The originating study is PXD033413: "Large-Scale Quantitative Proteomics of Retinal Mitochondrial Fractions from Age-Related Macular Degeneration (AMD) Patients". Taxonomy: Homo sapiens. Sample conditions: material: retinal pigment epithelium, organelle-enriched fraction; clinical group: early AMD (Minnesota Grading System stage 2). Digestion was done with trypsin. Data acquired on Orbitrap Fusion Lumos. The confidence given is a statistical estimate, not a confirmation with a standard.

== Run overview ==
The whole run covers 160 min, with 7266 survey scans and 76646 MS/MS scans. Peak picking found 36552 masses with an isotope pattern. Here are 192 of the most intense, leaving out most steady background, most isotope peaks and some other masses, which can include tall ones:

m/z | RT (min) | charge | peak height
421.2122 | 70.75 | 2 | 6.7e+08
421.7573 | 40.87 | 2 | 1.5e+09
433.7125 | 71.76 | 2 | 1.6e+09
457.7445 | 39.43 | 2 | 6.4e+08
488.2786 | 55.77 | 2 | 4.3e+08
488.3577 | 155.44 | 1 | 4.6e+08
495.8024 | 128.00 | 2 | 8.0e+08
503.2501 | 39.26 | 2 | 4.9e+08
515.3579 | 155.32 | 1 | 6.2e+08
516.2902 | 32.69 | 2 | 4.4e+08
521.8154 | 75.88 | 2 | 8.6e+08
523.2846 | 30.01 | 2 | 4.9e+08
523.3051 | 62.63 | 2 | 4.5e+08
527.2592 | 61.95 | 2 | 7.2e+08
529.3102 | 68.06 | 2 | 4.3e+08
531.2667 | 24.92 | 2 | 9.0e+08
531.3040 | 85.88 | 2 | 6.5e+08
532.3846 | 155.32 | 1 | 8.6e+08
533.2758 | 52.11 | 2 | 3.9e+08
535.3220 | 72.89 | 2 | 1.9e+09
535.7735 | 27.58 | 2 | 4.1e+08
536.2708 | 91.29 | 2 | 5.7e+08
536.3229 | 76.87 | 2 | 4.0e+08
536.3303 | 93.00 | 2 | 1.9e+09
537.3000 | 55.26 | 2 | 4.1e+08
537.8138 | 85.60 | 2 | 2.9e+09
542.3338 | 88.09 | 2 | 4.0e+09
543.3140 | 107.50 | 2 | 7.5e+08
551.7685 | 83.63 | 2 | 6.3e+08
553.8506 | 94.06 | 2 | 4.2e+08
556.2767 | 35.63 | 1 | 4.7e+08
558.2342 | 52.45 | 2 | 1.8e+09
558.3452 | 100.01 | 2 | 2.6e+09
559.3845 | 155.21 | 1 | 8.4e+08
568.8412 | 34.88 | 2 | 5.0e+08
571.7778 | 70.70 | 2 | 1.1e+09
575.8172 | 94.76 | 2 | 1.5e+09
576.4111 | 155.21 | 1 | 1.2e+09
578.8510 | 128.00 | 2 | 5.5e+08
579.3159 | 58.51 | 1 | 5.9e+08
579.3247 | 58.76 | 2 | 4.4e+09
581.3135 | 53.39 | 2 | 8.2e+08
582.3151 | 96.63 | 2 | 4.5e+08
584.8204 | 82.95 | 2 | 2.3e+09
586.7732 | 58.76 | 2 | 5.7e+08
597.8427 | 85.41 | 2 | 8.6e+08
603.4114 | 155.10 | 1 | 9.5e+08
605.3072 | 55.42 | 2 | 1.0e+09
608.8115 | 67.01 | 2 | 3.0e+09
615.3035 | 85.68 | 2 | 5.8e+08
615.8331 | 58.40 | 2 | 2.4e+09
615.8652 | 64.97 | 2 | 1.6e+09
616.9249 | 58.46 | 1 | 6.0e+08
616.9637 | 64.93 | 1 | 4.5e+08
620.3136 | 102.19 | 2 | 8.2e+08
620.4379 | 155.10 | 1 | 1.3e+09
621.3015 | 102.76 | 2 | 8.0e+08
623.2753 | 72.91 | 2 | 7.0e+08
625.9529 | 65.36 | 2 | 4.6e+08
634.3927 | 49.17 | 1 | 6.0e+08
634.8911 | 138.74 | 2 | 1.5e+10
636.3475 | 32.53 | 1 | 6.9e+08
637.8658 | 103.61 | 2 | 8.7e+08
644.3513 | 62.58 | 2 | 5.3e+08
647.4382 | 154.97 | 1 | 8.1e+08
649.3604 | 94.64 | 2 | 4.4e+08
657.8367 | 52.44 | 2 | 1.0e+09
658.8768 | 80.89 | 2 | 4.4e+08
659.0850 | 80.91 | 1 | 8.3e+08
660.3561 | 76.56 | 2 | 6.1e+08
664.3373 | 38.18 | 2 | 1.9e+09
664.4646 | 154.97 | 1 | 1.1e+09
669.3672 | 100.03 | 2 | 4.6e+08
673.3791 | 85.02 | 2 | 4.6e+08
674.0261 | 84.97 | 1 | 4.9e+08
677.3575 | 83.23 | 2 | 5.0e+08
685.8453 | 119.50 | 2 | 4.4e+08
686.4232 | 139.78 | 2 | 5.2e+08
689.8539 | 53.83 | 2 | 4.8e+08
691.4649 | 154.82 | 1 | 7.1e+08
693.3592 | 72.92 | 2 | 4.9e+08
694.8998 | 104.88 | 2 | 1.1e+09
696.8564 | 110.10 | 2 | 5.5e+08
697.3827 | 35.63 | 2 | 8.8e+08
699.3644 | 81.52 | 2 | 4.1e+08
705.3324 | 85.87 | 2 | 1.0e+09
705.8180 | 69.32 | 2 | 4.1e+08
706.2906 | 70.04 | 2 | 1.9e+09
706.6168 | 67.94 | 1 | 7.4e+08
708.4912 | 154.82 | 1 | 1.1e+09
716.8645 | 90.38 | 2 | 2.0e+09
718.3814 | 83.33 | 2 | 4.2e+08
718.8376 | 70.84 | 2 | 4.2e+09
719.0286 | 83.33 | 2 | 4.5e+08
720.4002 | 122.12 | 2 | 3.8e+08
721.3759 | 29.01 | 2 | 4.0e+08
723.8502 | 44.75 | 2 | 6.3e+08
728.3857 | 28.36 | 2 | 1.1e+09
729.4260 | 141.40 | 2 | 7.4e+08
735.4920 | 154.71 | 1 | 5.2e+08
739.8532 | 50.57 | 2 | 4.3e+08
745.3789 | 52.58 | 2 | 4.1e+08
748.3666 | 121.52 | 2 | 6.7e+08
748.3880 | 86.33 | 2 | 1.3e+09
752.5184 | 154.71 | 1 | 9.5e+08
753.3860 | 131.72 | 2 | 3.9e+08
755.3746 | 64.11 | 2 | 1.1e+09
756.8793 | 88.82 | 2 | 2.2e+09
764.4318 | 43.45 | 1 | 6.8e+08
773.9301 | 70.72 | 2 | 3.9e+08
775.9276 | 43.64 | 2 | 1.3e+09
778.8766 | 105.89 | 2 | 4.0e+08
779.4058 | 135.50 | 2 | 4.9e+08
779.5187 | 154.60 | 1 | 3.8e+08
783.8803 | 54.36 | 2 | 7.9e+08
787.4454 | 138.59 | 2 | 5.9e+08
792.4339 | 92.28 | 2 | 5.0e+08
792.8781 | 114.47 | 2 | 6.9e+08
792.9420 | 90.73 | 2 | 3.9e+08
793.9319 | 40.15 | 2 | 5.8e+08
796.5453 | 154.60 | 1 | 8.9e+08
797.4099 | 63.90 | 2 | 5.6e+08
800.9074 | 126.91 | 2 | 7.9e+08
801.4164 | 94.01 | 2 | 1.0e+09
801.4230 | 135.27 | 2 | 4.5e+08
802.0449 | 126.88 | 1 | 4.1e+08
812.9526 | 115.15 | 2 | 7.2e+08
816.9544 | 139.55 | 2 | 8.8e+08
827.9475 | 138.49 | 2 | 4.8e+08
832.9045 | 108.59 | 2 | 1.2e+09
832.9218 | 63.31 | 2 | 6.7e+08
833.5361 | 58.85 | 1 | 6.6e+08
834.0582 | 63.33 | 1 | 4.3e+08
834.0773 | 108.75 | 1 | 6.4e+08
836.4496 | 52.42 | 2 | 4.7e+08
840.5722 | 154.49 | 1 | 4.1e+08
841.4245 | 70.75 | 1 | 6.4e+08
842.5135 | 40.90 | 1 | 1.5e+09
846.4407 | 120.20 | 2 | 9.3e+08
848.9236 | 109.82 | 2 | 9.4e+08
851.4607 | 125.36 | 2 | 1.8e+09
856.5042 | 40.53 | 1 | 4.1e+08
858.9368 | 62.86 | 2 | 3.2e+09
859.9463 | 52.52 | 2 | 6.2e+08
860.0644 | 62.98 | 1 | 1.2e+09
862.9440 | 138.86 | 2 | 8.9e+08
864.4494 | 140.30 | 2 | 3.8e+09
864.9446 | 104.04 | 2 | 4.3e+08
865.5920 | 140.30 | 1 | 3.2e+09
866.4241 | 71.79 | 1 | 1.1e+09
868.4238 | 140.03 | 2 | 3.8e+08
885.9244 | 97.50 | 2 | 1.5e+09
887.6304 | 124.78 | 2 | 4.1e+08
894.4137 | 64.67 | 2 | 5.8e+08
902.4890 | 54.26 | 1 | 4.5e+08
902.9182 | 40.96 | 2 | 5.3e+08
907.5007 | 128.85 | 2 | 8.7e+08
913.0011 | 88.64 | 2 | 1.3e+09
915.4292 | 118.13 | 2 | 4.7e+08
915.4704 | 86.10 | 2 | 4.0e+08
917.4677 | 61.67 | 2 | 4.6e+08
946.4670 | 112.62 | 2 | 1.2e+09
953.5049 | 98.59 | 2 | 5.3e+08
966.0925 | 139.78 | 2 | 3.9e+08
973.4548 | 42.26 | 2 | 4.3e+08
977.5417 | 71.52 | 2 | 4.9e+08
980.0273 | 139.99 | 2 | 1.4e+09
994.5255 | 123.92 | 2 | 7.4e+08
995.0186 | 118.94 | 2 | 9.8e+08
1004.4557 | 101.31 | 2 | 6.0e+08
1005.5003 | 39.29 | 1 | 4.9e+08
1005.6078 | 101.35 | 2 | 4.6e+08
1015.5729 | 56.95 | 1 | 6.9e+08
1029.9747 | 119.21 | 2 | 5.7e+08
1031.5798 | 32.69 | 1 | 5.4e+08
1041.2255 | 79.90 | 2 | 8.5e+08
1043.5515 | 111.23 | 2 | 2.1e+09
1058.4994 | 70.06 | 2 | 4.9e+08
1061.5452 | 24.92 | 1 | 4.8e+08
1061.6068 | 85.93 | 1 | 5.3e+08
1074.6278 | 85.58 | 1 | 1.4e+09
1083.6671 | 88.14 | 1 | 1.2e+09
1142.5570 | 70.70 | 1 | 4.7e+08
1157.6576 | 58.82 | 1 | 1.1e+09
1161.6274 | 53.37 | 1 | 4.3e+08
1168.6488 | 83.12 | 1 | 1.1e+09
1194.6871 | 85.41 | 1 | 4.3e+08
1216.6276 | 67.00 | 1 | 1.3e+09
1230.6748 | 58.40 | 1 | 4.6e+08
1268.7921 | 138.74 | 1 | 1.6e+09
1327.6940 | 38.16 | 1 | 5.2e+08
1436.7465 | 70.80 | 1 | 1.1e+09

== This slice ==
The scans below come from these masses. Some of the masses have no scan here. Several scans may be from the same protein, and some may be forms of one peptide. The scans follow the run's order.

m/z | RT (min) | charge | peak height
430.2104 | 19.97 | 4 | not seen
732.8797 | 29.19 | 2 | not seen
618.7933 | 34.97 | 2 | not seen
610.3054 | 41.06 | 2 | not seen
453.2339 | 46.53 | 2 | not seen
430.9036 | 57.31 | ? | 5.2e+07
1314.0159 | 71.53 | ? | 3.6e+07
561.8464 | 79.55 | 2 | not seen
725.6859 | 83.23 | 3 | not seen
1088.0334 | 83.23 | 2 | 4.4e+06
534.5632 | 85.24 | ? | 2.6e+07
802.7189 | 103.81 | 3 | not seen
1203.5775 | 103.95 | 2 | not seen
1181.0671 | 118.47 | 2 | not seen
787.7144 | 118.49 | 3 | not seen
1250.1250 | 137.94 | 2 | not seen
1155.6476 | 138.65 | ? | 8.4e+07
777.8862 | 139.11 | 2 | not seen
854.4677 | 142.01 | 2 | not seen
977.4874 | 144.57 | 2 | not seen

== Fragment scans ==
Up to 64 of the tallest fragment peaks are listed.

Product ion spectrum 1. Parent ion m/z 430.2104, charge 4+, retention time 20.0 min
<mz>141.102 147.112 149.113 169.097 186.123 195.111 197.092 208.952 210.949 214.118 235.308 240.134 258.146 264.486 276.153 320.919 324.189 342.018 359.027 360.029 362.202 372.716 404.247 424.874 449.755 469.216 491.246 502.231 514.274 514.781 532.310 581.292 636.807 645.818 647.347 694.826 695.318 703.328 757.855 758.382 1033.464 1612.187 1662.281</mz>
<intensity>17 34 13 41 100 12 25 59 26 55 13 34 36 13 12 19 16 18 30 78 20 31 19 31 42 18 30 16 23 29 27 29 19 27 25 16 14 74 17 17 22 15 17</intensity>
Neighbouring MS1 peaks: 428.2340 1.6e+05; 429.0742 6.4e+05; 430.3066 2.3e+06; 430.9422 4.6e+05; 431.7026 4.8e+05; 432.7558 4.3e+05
Fragment annotation: y1 = 147.112, y2 = 276.153, y3 = 404.247, y4 = 532.310, y5 = 647.347, y8 = 1033.464, y9²⁺ = 581.292, y10²⁺ = 645.818, y11²⁺ = 703.328, y11³⁺ = 469.216, b2 = 214.118, y2-H2O = 258.146, y6-NH3 = 758.382, y10-H2O²⁺ = 636.807, b2-NH3 = 197.092, a2 = 186.123
Best hit: VNVDEKEEQDQKEK 99%
Protein: Neurobeachin-like protein 1 (NBEAL1, Q6ZS30)

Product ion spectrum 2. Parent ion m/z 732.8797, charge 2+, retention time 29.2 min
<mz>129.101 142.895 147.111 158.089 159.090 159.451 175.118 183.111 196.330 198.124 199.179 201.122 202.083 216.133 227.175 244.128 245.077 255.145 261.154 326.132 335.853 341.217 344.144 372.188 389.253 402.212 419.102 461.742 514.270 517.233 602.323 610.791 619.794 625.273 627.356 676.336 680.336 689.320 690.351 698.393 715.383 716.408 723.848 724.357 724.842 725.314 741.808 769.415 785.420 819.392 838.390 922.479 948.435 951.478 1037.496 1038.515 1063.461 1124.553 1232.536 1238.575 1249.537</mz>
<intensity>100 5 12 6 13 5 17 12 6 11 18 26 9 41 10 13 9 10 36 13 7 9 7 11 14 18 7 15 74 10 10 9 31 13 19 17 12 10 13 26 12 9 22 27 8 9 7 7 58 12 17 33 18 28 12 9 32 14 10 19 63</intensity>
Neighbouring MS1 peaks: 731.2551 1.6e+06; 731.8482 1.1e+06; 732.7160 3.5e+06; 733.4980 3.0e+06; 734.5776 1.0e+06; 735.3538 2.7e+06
Fragment annotation: y1 = 175.118, y4 = 514.270, y5 = 627.356, y6 = 698.393, y7 = 785.420, y8 = 922.479, y8²⁺ = 461.742, y9 = 1037.496, y10 = 1124.553, y11 = 1238.575, y11²⁺ = 619.794, y12²⁺ = 676.336, b2 = 227.175, b3 = 341.217, b6 = 680.336, b8 = 838.390, b9 = 951.478, y1-NH3 = 158.089, y11-H2O²⁺ = 610.791, a2 = 199.179, precursor-NH3²⁺ = 724.357
Best hit: LLNSDHSALPNQR 99%
Protein: Neurobeachin-like protein 1 (NBEAL1, Q6ZS30)

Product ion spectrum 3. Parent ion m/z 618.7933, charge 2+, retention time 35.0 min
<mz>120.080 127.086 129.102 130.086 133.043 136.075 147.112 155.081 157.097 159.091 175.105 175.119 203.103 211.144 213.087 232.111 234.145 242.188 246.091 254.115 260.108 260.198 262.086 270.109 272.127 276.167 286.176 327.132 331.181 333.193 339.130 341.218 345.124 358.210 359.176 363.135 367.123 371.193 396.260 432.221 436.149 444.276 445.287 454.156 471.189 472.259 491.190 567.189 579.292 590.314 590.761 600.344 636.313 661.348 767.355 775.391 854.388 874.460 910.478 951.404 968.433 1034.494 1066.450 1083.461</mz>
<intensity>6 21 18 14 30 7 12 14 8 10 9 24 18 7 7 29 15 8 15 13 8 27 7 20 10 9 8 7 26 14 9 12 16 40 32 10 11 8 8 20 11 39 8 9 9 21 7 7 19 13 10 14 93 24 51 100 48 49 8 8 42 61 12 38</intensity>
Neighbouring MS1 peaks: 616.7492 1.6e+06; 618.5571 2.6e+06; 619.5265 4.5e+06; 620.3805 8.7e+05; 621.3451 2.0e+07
Fragment annotation: y1 = 175.119, y5 = 590.314, y6 = 661.348, y6²⁺ = 331.181, y7 = 775.391, y8 = 874.460, y9 = 1034.494, b2 = 203.103, b3 = 363.135, b3-H2O = 345.124, a2 = 175.105, imm. C(cam) = 133.043
Best hit: TTC[Carbamidomethyl]VNANMGIR 99%
Protein: Neurobeachin-like protein 1 (NBEAL1, Q6ZS30)

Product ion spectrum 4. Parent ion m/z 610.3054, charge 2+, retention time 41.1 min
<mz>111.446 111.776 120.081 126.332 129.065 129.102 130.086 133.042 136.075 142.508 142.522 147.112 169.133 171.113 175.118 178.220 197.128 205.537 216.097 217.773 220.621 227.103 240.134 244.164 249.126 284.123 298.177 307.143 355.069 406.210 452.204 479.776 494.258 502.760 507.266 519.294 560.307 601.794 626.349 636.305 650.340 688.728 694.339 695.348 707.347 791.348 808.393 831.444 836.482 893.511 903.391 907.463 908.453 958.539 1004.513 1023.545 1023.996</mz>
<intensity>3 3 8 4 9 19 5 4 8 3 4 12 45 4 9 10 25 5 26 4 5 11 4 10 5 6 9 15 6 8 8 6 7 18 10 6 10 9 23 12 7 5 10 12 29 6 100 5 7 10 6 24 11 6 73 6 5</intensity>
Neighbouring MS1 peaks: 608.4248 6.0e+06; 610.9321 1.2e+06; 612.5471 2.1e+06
Fragment annotation: y1 = 175.118, y4 = 507.266, y5 = 636.305, y6 = 707.347, y7 = 808.393, y8 = 907.463, y9 = 1004.513, y9²⁺ = 502.760, b2 = 216.097, precursor-NH3²⁺ = 601.794, internal PV-CO = 169.133, internal PV = 197.128, internal PVT = 298.177, imm. F = 120.081
Best hit: TNPVTAENAFR 99%
Protein: Neurobeachin-like protein 1 (NBEAL1, Q6ZS30)

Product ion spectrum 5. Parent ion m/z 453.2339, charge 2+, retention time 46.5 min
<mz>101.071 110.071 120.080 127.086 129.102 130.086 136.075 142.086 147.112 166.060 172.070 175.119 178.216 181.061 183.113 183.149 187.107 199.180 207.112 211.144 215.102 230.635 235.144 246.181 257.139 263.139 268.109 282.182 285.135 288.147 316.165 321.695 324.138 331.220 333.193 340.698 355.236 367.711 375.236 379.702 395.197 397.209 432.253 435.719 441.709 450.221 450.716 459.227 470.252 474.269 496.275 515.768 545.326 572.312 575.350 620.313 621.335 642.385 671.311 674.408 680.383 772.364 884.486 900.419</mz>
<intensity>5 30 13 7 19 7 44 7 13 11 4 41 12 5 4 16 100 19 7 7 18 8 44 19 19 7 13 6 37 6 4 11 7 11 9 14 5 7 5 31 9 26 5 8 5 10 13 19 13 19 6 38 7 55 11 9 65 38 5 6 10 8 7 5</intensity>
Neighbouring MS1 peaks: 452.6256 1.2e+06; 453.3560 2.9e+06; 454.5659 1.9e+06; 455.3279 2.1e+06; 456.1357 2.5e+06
Fragment annotation: y1 = 147.112, y2 = 333.193, y3 = 470.252, y5 = 680.383, y5²⁺ = 340.698, y1-H2O = 129.102, y1-NH3 = 130.086, y2-NH3 = 316.165, imm. Q = 101.071, imm. H = 110.071
Best hit: [Gln->pyro-Glu]-QNPIHWK 80%; FHFAIDR 10%
Another sequence also explains some of the peaks.
Protein: Neurobeachin-like protein 1 (NBEAL1, Q6ZS30), if the peptide is right

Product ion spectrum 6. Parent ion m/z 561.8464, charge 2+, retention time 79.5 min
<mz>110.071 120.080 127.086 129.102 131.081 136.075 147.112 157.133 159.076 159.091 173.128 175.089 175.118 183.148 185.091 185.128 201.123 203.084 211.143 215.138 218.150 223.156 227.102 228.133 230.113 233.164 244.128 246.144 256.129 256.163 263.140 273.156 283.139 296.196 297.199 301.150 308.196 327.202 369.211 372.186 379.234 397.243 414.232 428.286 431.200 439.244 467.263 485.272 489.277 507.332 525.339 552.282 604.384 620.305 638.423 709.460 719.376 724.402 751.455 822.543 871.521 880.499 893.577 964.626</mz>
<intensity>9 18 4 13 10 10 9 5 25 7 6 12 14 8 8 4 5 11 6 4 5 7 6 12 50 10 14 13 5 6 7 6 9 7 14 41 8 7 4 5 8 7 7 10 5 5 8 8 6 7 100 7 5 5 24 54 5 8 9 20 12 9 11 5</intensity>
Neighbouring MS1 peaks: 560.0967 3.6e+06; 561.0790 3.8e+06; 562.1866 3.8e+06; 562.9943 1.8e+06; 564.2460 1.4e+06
Fragment annotation: y1 = 147.112, y2 = 218.150, y4 = 428.286, y5 = 525.339, y6 = 638.423, y7 = 709.460, y8 = 822.543, y9 = 893.577, y10 = 964.626, b2 = 159.076, b3 = 230.113, b4 = 301.150, b5 = 414.232, b6 = 485.272, y1-H2O = 129.102, y2-NH3 = 201.123, b4-H2O = 283.139, b6-H2O = 467.263, a2 = 131.081, a4 = 273.156, internal AI-CO = 157.133, internal LP-CO = 183.148, internal AI = 185.128, internal LP = 211.143, internal AAI = 256.163, internal LPP = 308.196, internal AAAI = 327.202, internal ALPP = 379.234
Best hit: SAAAIALPPIAK 99%
Protein: Neurobeachin (NBEA, Q8NFP9) (or a close relative)

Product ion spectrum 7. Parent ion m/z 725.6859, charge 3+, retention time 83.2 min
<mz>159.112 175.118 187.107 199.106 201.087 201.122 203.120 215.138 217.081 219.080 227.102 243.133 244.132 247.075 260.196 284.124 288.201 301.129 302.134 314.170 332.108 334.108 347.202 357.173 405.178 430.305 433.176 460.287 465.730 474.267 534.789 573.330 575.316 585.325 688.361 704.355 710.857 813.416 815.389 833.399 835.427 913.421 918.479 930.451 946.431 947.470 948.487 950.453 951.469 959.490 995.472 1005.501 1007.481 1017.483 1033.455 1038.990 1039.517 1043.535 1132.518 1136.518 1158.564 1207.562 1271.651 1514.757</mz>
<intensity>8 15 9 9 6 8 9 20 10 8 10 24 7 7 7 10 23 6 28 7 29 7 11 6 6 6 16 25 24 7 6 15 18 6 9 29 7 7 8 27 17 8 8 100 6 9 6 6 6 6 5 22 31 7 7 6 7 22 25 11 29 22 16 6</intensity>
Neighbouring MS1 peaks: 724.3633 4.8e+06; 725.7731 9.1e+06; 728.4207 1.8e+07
Fragment annotation: y1 = 175.118, y3 = 347.202, y4 = 460.287, y5 = 575.316, y6 = 704.355, y7 = 833.399, y8 = 930.451, y8²⁺ = 465.730, y9 = 1043.535, y10 = 1158.564, y11 = 1271.651, y13 = 1514.757, b2 = 187.107, b3 = 302.134, b4 = 433.176, b9 = 1017.483, b10 = 1132.518, y7-H2O = 815.389, y8-NH3 = 913.421, y14-H2O²⁺ = 813.416, b3-H2O = 284.124, a2 = 159.112, a4 = 405.178, internal PE-CO = 199.106, internal IT = 215.138, internal DM-CO = 219.080, internal PE = 227.102, internal DM = 247.075, internal SDM = 334.108
Best hit: VSDMVEDKLDLPEEDITAR 99%
Protein: Neurobeachin-like protein 1 (NBEAL1, Q6ZS30)

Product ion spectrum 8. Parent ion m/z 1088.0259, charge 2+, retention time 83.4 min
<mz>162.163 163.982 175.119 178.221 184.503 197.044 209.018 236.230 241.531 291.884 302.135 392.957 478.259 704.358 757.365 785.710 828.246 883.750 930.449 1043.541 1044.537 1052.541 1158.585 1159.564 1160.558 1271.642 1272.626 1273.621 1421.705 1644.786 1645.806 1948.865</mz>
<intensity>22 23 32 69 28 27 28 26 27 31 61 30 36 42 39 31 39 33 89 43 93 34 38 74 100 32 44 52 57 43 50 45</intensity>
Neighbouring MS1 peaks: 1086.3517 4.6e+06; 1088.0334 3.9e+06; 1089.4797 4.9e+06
The same neutral mass as scan 7, in a different charge state and at about the same time. Shared peaks include that scan's b3, y1, y6, y8, y9, y10 and y11.
Fragment annotation: y1 = 175.119, y6 = 704.358, y8 = 930.449, y9 = 1043.541, y10 = 1158.585, y11 = 1271.642, b3 = 302.135
Best hit: VSDMVEDKLDLPEEDITAR 90%
Protein: Neurobeachin-like protein 1 (NBEAL1, Q6ZS30)

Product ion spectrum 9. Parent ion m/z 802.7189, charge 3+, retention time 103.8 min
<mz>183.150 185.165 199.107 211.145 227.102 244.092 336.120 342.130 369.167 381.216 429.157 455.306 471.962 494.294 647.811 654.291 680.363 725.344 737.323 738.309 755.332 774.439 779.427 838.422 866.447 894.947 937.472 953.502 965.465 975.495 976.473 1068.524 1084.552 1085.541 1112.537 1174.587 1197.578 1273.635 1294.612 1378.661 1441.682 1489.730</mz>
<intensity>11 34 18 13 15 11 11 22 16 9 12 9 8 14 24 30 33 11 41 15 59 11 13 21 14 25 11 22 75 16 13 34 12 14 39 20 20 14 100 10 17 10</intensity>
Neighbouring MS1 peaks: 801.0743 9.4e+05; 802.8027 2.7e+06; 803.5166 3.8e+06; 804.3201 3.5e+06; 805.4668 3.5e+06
Fragment annotation: y3 = 381.216, y4 = 494.294, y6 = 680.363, y7 = 779.427, y8 = 866.447, y9 = 953.502, y10 = 1068.524, y11 = 1197.578, y12 = 1294.612, y12²⁺ = 647.811, y13 = 1441.682, b6 = 654.291, b7 = 755.332, b9 = 965.465, b10 = 1112.537, b7-H2O = 737.323, b7-NH3 = 738.309, b7-H2O²⁺ = 369.167, a9 = 937.472, internal PL-CO = 183.150, internal TP = 199.107, internal PL = 211.145, internal PE = 227.102, internal PED = 342.130
Best hit: HSLDSNTPLFPEDSSVGELSFK 99%
Protein: Neurobeachin-like protein 1 (NBEAL1, Q6ZS30)
Likely also present: LVQDYGLESEVAQHLAATYGDK [z=3] - y7 = 725.344, y9 = 975.495, y11 = 1174.587, y14 = 1489.730

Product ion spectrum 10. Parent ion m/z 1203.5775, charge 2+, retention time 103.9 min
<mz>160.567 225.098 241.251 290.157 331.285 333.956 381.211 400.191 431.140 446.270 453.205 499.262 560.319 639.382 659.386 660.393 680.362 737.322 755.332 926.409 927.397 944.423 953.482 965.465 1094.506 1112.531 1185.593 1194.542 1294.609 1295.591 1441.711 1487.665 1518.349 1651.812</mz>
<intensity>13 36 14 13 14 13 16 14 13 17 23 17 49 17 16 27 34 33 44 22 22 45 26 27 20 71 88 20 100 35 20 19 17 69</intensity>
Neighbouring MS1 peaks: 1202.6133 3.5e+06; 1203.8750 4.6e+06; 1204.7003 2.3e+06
The same neutral mass as scan 9, in a different charge state and at about the same time. The peaks in common include that scan's b7, b9, b10, y3, y6, y9 and y12.
Fragment annotation: y3 = 381.211, y6 = 680.362, y9 = 953.482, y12 = 1294.609, y15 = 1651.812, b2 = 225.098, b4 = 453.205, b7 = 755.332, b9 = 965.465, b10 = 1112.531, b7-H2O = 737.322, b10-H2O = 1094.506
Best hit: HSLDSNTPLFPEDSSVGELSFK 90%
Protein: Neurobeachin-like protein 1 (NBEAL1, Q6ZS30)

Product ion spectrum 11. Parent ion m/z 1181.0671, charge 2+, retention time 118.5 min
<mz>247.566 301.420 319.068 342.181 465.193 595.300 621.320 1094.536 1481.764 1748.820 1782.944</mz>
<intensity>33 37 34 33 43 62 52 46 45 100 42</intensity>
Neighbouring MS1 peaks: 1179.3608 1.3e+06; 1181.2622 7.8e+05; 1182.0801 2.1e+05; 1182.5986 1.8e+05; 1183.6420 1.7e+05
Fragment annotation: y5 = 621.320, y9 = 1094.536, y15 = 1748.820, b5-H2O = 595.300
Best hit: QFHSIPATWQALMDNPYDVK 60%
Protein: Neurobeachin-like protein 1 (NBEAL1, Q6ZS30), if the peptide is right

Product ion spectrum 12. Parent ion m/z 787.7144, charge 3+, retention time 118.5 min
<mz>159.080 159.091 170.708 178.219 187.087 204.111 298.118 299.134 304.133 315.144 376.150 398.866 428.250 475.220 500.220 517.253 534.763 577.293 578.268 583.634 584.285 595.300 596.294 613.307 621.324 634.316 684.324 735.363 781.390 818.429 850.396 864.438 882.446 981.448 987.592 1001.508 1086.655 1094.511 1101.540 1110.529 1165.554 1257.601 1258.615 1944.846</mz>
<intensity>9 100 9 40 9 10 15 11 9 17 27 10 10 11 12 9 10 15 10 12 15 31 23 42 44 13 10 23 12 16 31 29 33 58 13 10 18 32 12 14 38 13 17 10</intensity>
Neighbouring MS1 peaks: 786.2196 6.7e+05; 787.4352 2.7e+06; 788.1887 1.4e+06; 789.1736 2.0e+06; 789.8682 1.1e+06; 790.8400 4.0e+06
Fragment annotation: y5 = 621.324, y6 = 735.363, y7 = 850.396, y8 = 981.448, y9 = 1094.511, y10 = 1165.554, b4 = 500.220, b5 = 613.307, b7 = 781.390, b8 = 882.446, b9²⁺ = 534.763, b11²⁺ = 634.316, b5-H2O = 595.300, b5-NH3 = 596.294, b8-H2O = 864.438, internal WQ = 315.144, internal PYD = 376.150, internal PYDV = 475.220, internal PATWQ = 584.285, imm. W = 159.091
Best hit: QFHSIPATWQALMDNPYDVK 98%
Protein: Neurobeachin-like protein 1 (NBEAL1, Q6ZS30)

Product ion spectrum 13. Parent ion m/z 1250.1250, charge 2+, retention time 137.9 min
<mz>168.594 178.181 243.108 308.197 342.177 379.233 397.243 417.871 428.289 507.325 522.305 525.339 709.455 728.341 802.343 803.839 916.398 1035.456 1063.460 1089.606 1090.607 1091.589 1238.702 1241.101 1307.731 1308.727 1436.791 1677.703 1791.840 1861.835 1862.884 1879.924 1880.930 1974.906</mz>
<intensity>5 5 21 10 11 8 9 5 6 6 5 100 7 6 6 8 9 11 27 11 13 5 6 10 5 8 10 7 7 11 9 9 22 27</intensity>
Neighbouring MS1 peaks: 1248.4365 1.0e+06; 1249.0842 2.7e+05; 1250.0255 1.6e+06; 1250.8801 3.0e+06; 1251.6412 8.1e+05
Against scan 6, the neutral mass is about 1376.56 Da heavier. The peaks in common include scan 6's y4, y5 and y7. Shifted by that mass: that scan's b4 to 1677.703 (b16 here), b6 to 1861.835 (b18 here).
Fragment annotation: y4 = 428.289, y5 = 525.339, y7 = 709.455, y15 = 1436.791, b7 = 802.343, b8 = 916.398, b9 = 1063.460, b15²⁺ = 803.839, b16 = 1677.703, b18 = 1861.835, b19 = 1974.906, precursor-H2O²⁺ = 1241.101, internal LPP = 308.197, internal ALPP = 379.233
Best hit: HGPDTFFNFPGC[Carbamidomethyl]SAAAIALPPIAK 90%
Protein: Neurobeachin (NBEA, Q8NFP9)

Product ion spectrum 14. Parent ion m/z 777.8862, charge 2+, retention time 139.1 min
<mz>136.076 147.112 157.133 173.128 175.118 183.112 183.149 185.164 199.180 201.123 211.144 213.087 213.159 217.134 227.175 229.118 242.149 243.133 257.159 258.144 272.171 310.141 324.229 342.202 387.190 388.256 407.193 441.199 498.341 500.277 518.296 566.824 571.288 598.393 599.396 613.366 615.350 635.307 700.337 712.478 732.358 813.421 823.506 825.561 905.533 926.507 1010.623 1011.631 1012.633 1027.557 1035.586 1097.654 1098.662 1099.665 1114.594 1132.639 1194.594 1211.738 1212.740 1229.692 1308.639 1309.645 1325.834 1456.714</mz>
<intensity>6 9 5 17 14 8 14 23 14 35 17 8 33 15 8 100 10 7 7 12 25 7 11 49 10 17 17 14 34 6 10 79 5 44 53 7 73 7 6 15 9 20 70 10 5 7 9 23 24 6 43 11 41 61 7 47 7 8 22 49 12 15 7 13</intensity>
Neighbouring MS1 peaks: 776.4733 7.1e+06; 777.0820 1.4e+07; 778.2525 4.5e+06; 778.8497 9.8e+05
Fragment annotation: y1 = 147.112, y4 = 571.288, y5 = 700.337, y6 = 813.421, y7 = 926.507, y8 = 1027.557, y9 = 1114.594, b4 = 441.199, a2 = 183.112, imm. Y = 136.076
Best hit: [Gln->pyro-Glu]-QVETSTILENYFK 90%
Protein: Neurobeachin-like protein 1 (NBEAL1, Q6ZS30)
Likely also present: LVLPPPDPLDLPLR [z=2] - y4 = 498.341, y7 = 823.506, y9 = 1035.586, y10 = 1132.639, y11 = 1229.692

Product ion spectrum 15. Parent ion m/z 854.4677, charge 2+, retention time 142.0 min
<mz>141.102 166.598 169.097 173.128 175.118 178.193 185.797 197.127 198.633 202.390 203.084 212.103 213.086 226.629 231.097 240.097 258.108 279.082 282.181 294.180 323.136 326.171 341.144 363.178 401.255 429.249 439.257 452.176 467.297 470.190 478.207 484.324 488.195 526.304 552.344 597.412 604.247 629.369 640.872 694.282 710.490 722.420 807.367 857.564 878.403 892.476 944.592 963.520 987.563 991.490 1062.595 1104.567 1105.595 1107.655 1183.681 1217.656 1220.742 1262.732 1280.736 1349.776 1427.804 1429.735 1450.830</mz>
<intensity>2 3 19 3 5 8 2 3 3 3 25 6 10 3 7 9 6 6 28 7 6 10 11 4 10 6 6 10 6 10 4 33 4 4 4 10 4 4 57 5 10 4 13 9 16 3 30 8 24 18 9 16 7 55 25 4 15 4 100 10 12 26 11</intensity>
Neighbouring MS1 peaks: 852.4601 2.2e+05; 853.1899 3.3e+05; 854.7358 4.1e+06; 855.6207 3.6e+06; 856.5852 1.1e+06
Fragment annotation: y1 = 175.118, y4 = 484.324, y5 = 597.412, y6 = 710.490, y7 = 857.564, y8 = 944.592, y9 = 1107.655, y10 = 1220.742, y11 = 1349.776, y12 = 1450.830, b2 = 258.108, b4 = 488.195, y4-NH3 = 467.297, b2-H2O = 240.097, b3-H2O = 341.144, b4-H2O = 470.190
Best hit: EQTEIYSFLIPLVR 99%
Protein: Neurobeachin-like protein 1 (NBEAL1, Q6ZS30)

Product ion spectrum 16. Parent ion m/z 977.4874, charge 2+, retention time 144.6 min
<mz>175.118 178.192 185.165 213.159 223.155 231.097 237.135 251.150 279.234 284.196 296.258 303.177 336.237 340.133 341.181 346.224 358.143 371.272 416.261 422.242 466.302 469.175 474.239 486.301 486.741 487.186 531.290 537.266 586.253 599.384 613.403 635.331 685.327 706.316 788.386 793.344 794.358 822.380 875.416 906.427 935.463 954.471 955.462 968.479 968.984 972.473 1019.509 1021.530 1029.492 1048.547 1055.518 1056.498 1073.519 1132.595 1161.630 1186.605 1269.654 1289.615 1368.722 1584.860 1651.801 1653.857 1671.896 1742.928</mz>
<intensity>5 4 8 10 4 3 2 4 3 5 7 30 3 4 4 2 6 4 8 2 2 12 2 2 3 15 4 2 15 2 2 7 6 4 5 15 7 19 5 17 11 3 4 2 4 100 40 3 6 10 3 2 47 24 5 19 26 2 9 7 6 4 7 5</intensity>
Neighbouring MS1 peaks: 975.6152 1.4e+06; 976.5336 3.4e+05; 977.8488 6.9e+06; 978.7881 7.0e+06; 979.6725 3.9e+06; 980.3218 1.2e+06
Fragment annotation: y1 = 175.118, y2 = 303.177, y6 = 706.316, y7 = 793.344, y8 = 906.427, y9 = 1019.509, y10 = 1132.595, y11 = 1269.654, y11²⁺ = 635.331, y12 = 1368.722, b3 = 358.143, b4 = 487.186, b5 = 586.253, b6 = 685.327, b7 = 822.380, b8 = 935.463, b9 = 1048.547, b10 = 1161.630, b15 = 1651.801, b3-H2O = 340.133, b4-H2O = 469.175, precursor-H2O²⁺ = 968.479, precursor-NH3²⁺ = 968.984, internal HI-CO = 223.155, internal TE = 231.097, internal VH = 237.135, internal HI = 251.150
Best hit: C[Pyro-carbamidomethyl]LTEVVHILLSSNSDQR 70%
Protein: Neurobeachin-like protein 1 (NBEAL1, Q6ZS30), if the peptide is right

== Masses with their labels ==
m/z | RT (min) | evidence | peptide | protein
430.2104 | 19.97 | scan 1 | VNVDEKEEQDQKEK | NBEAL1
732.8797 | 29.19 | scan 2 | LLNSDHSALPNQR | NBEAL1
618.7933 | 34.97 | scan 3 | TTC[Carbamidomethyl]VNANMGIR | NBEAL1
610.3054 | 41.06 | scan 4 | TNPVTAENAFR | NBEAL1
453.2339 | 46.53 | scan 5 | [Gln->pyro-Glu]-QNPIHWK (uncertain) | NBEAL1, if the peptide is right
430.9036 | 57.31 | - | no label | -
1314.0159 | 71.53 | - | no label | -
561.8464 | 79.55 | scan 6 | SAAAIALPPIAK | NBEA (or a close relative)
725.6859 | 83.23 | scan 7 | VSDMVEDKLDLPEEDITAR | NBEAL1
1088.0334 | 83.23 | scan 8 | VSDMVEDKLDLPEEDITAR | NBEAL1
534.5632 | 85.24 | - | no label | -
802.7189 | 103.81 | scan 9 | HSLDSNTPLFPEDSSVGELSFK | NBEAL1
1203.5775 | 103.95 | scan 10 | HSLDSNTPLFPEDSSVGELSFK | NBEAL1
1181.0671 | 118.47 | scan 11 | QFHSIPATWQALMDNPYDVK (uncertain) | NBEAL1, if the peptide is right
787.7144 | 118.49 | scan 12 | QFHSIPATWQALMDNPYDVK | NBEAL1
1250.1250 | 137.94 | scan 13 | HGPDTFFNFPGC[Carbamidomethyl]SAAAIALPPIAK | NBEA
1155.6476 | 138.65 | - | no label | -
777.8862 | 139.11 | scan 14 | [Gln->pyro-Glu]-QVETSTILENYFK | NBEAL1
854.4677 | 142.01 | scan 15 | EQTEIYSFLIPLVR | NBEAL1
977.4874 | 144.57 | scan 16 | C[Pyro-carbamidomethyl]LTEVVHILLSSNSDQR (uncertain) | NBEAL1, if the peptide is right

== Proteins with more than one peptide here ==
- Scans 1, 2, 3, 4, 7, 8, 9, 10, 12, 14 and 15: 9 peptides of Neurobeachin-like protein 1 (NBEAL1, Q6ZS30). These scans cover residues 288-313, 482-492, 1335-1356, 1511-1521, 1628-1641, 1855-1887 and 2133-2152 of its 2694 residues. Scans 5, 11 and 16 may belong here too.
- Scans 6 and 13: 2 peptides of Neurobeachin (NBEA, Q8NFP9). These scans cover residues 227-250 of its 2946 residues. 1 of the peptides could also come from a close relative.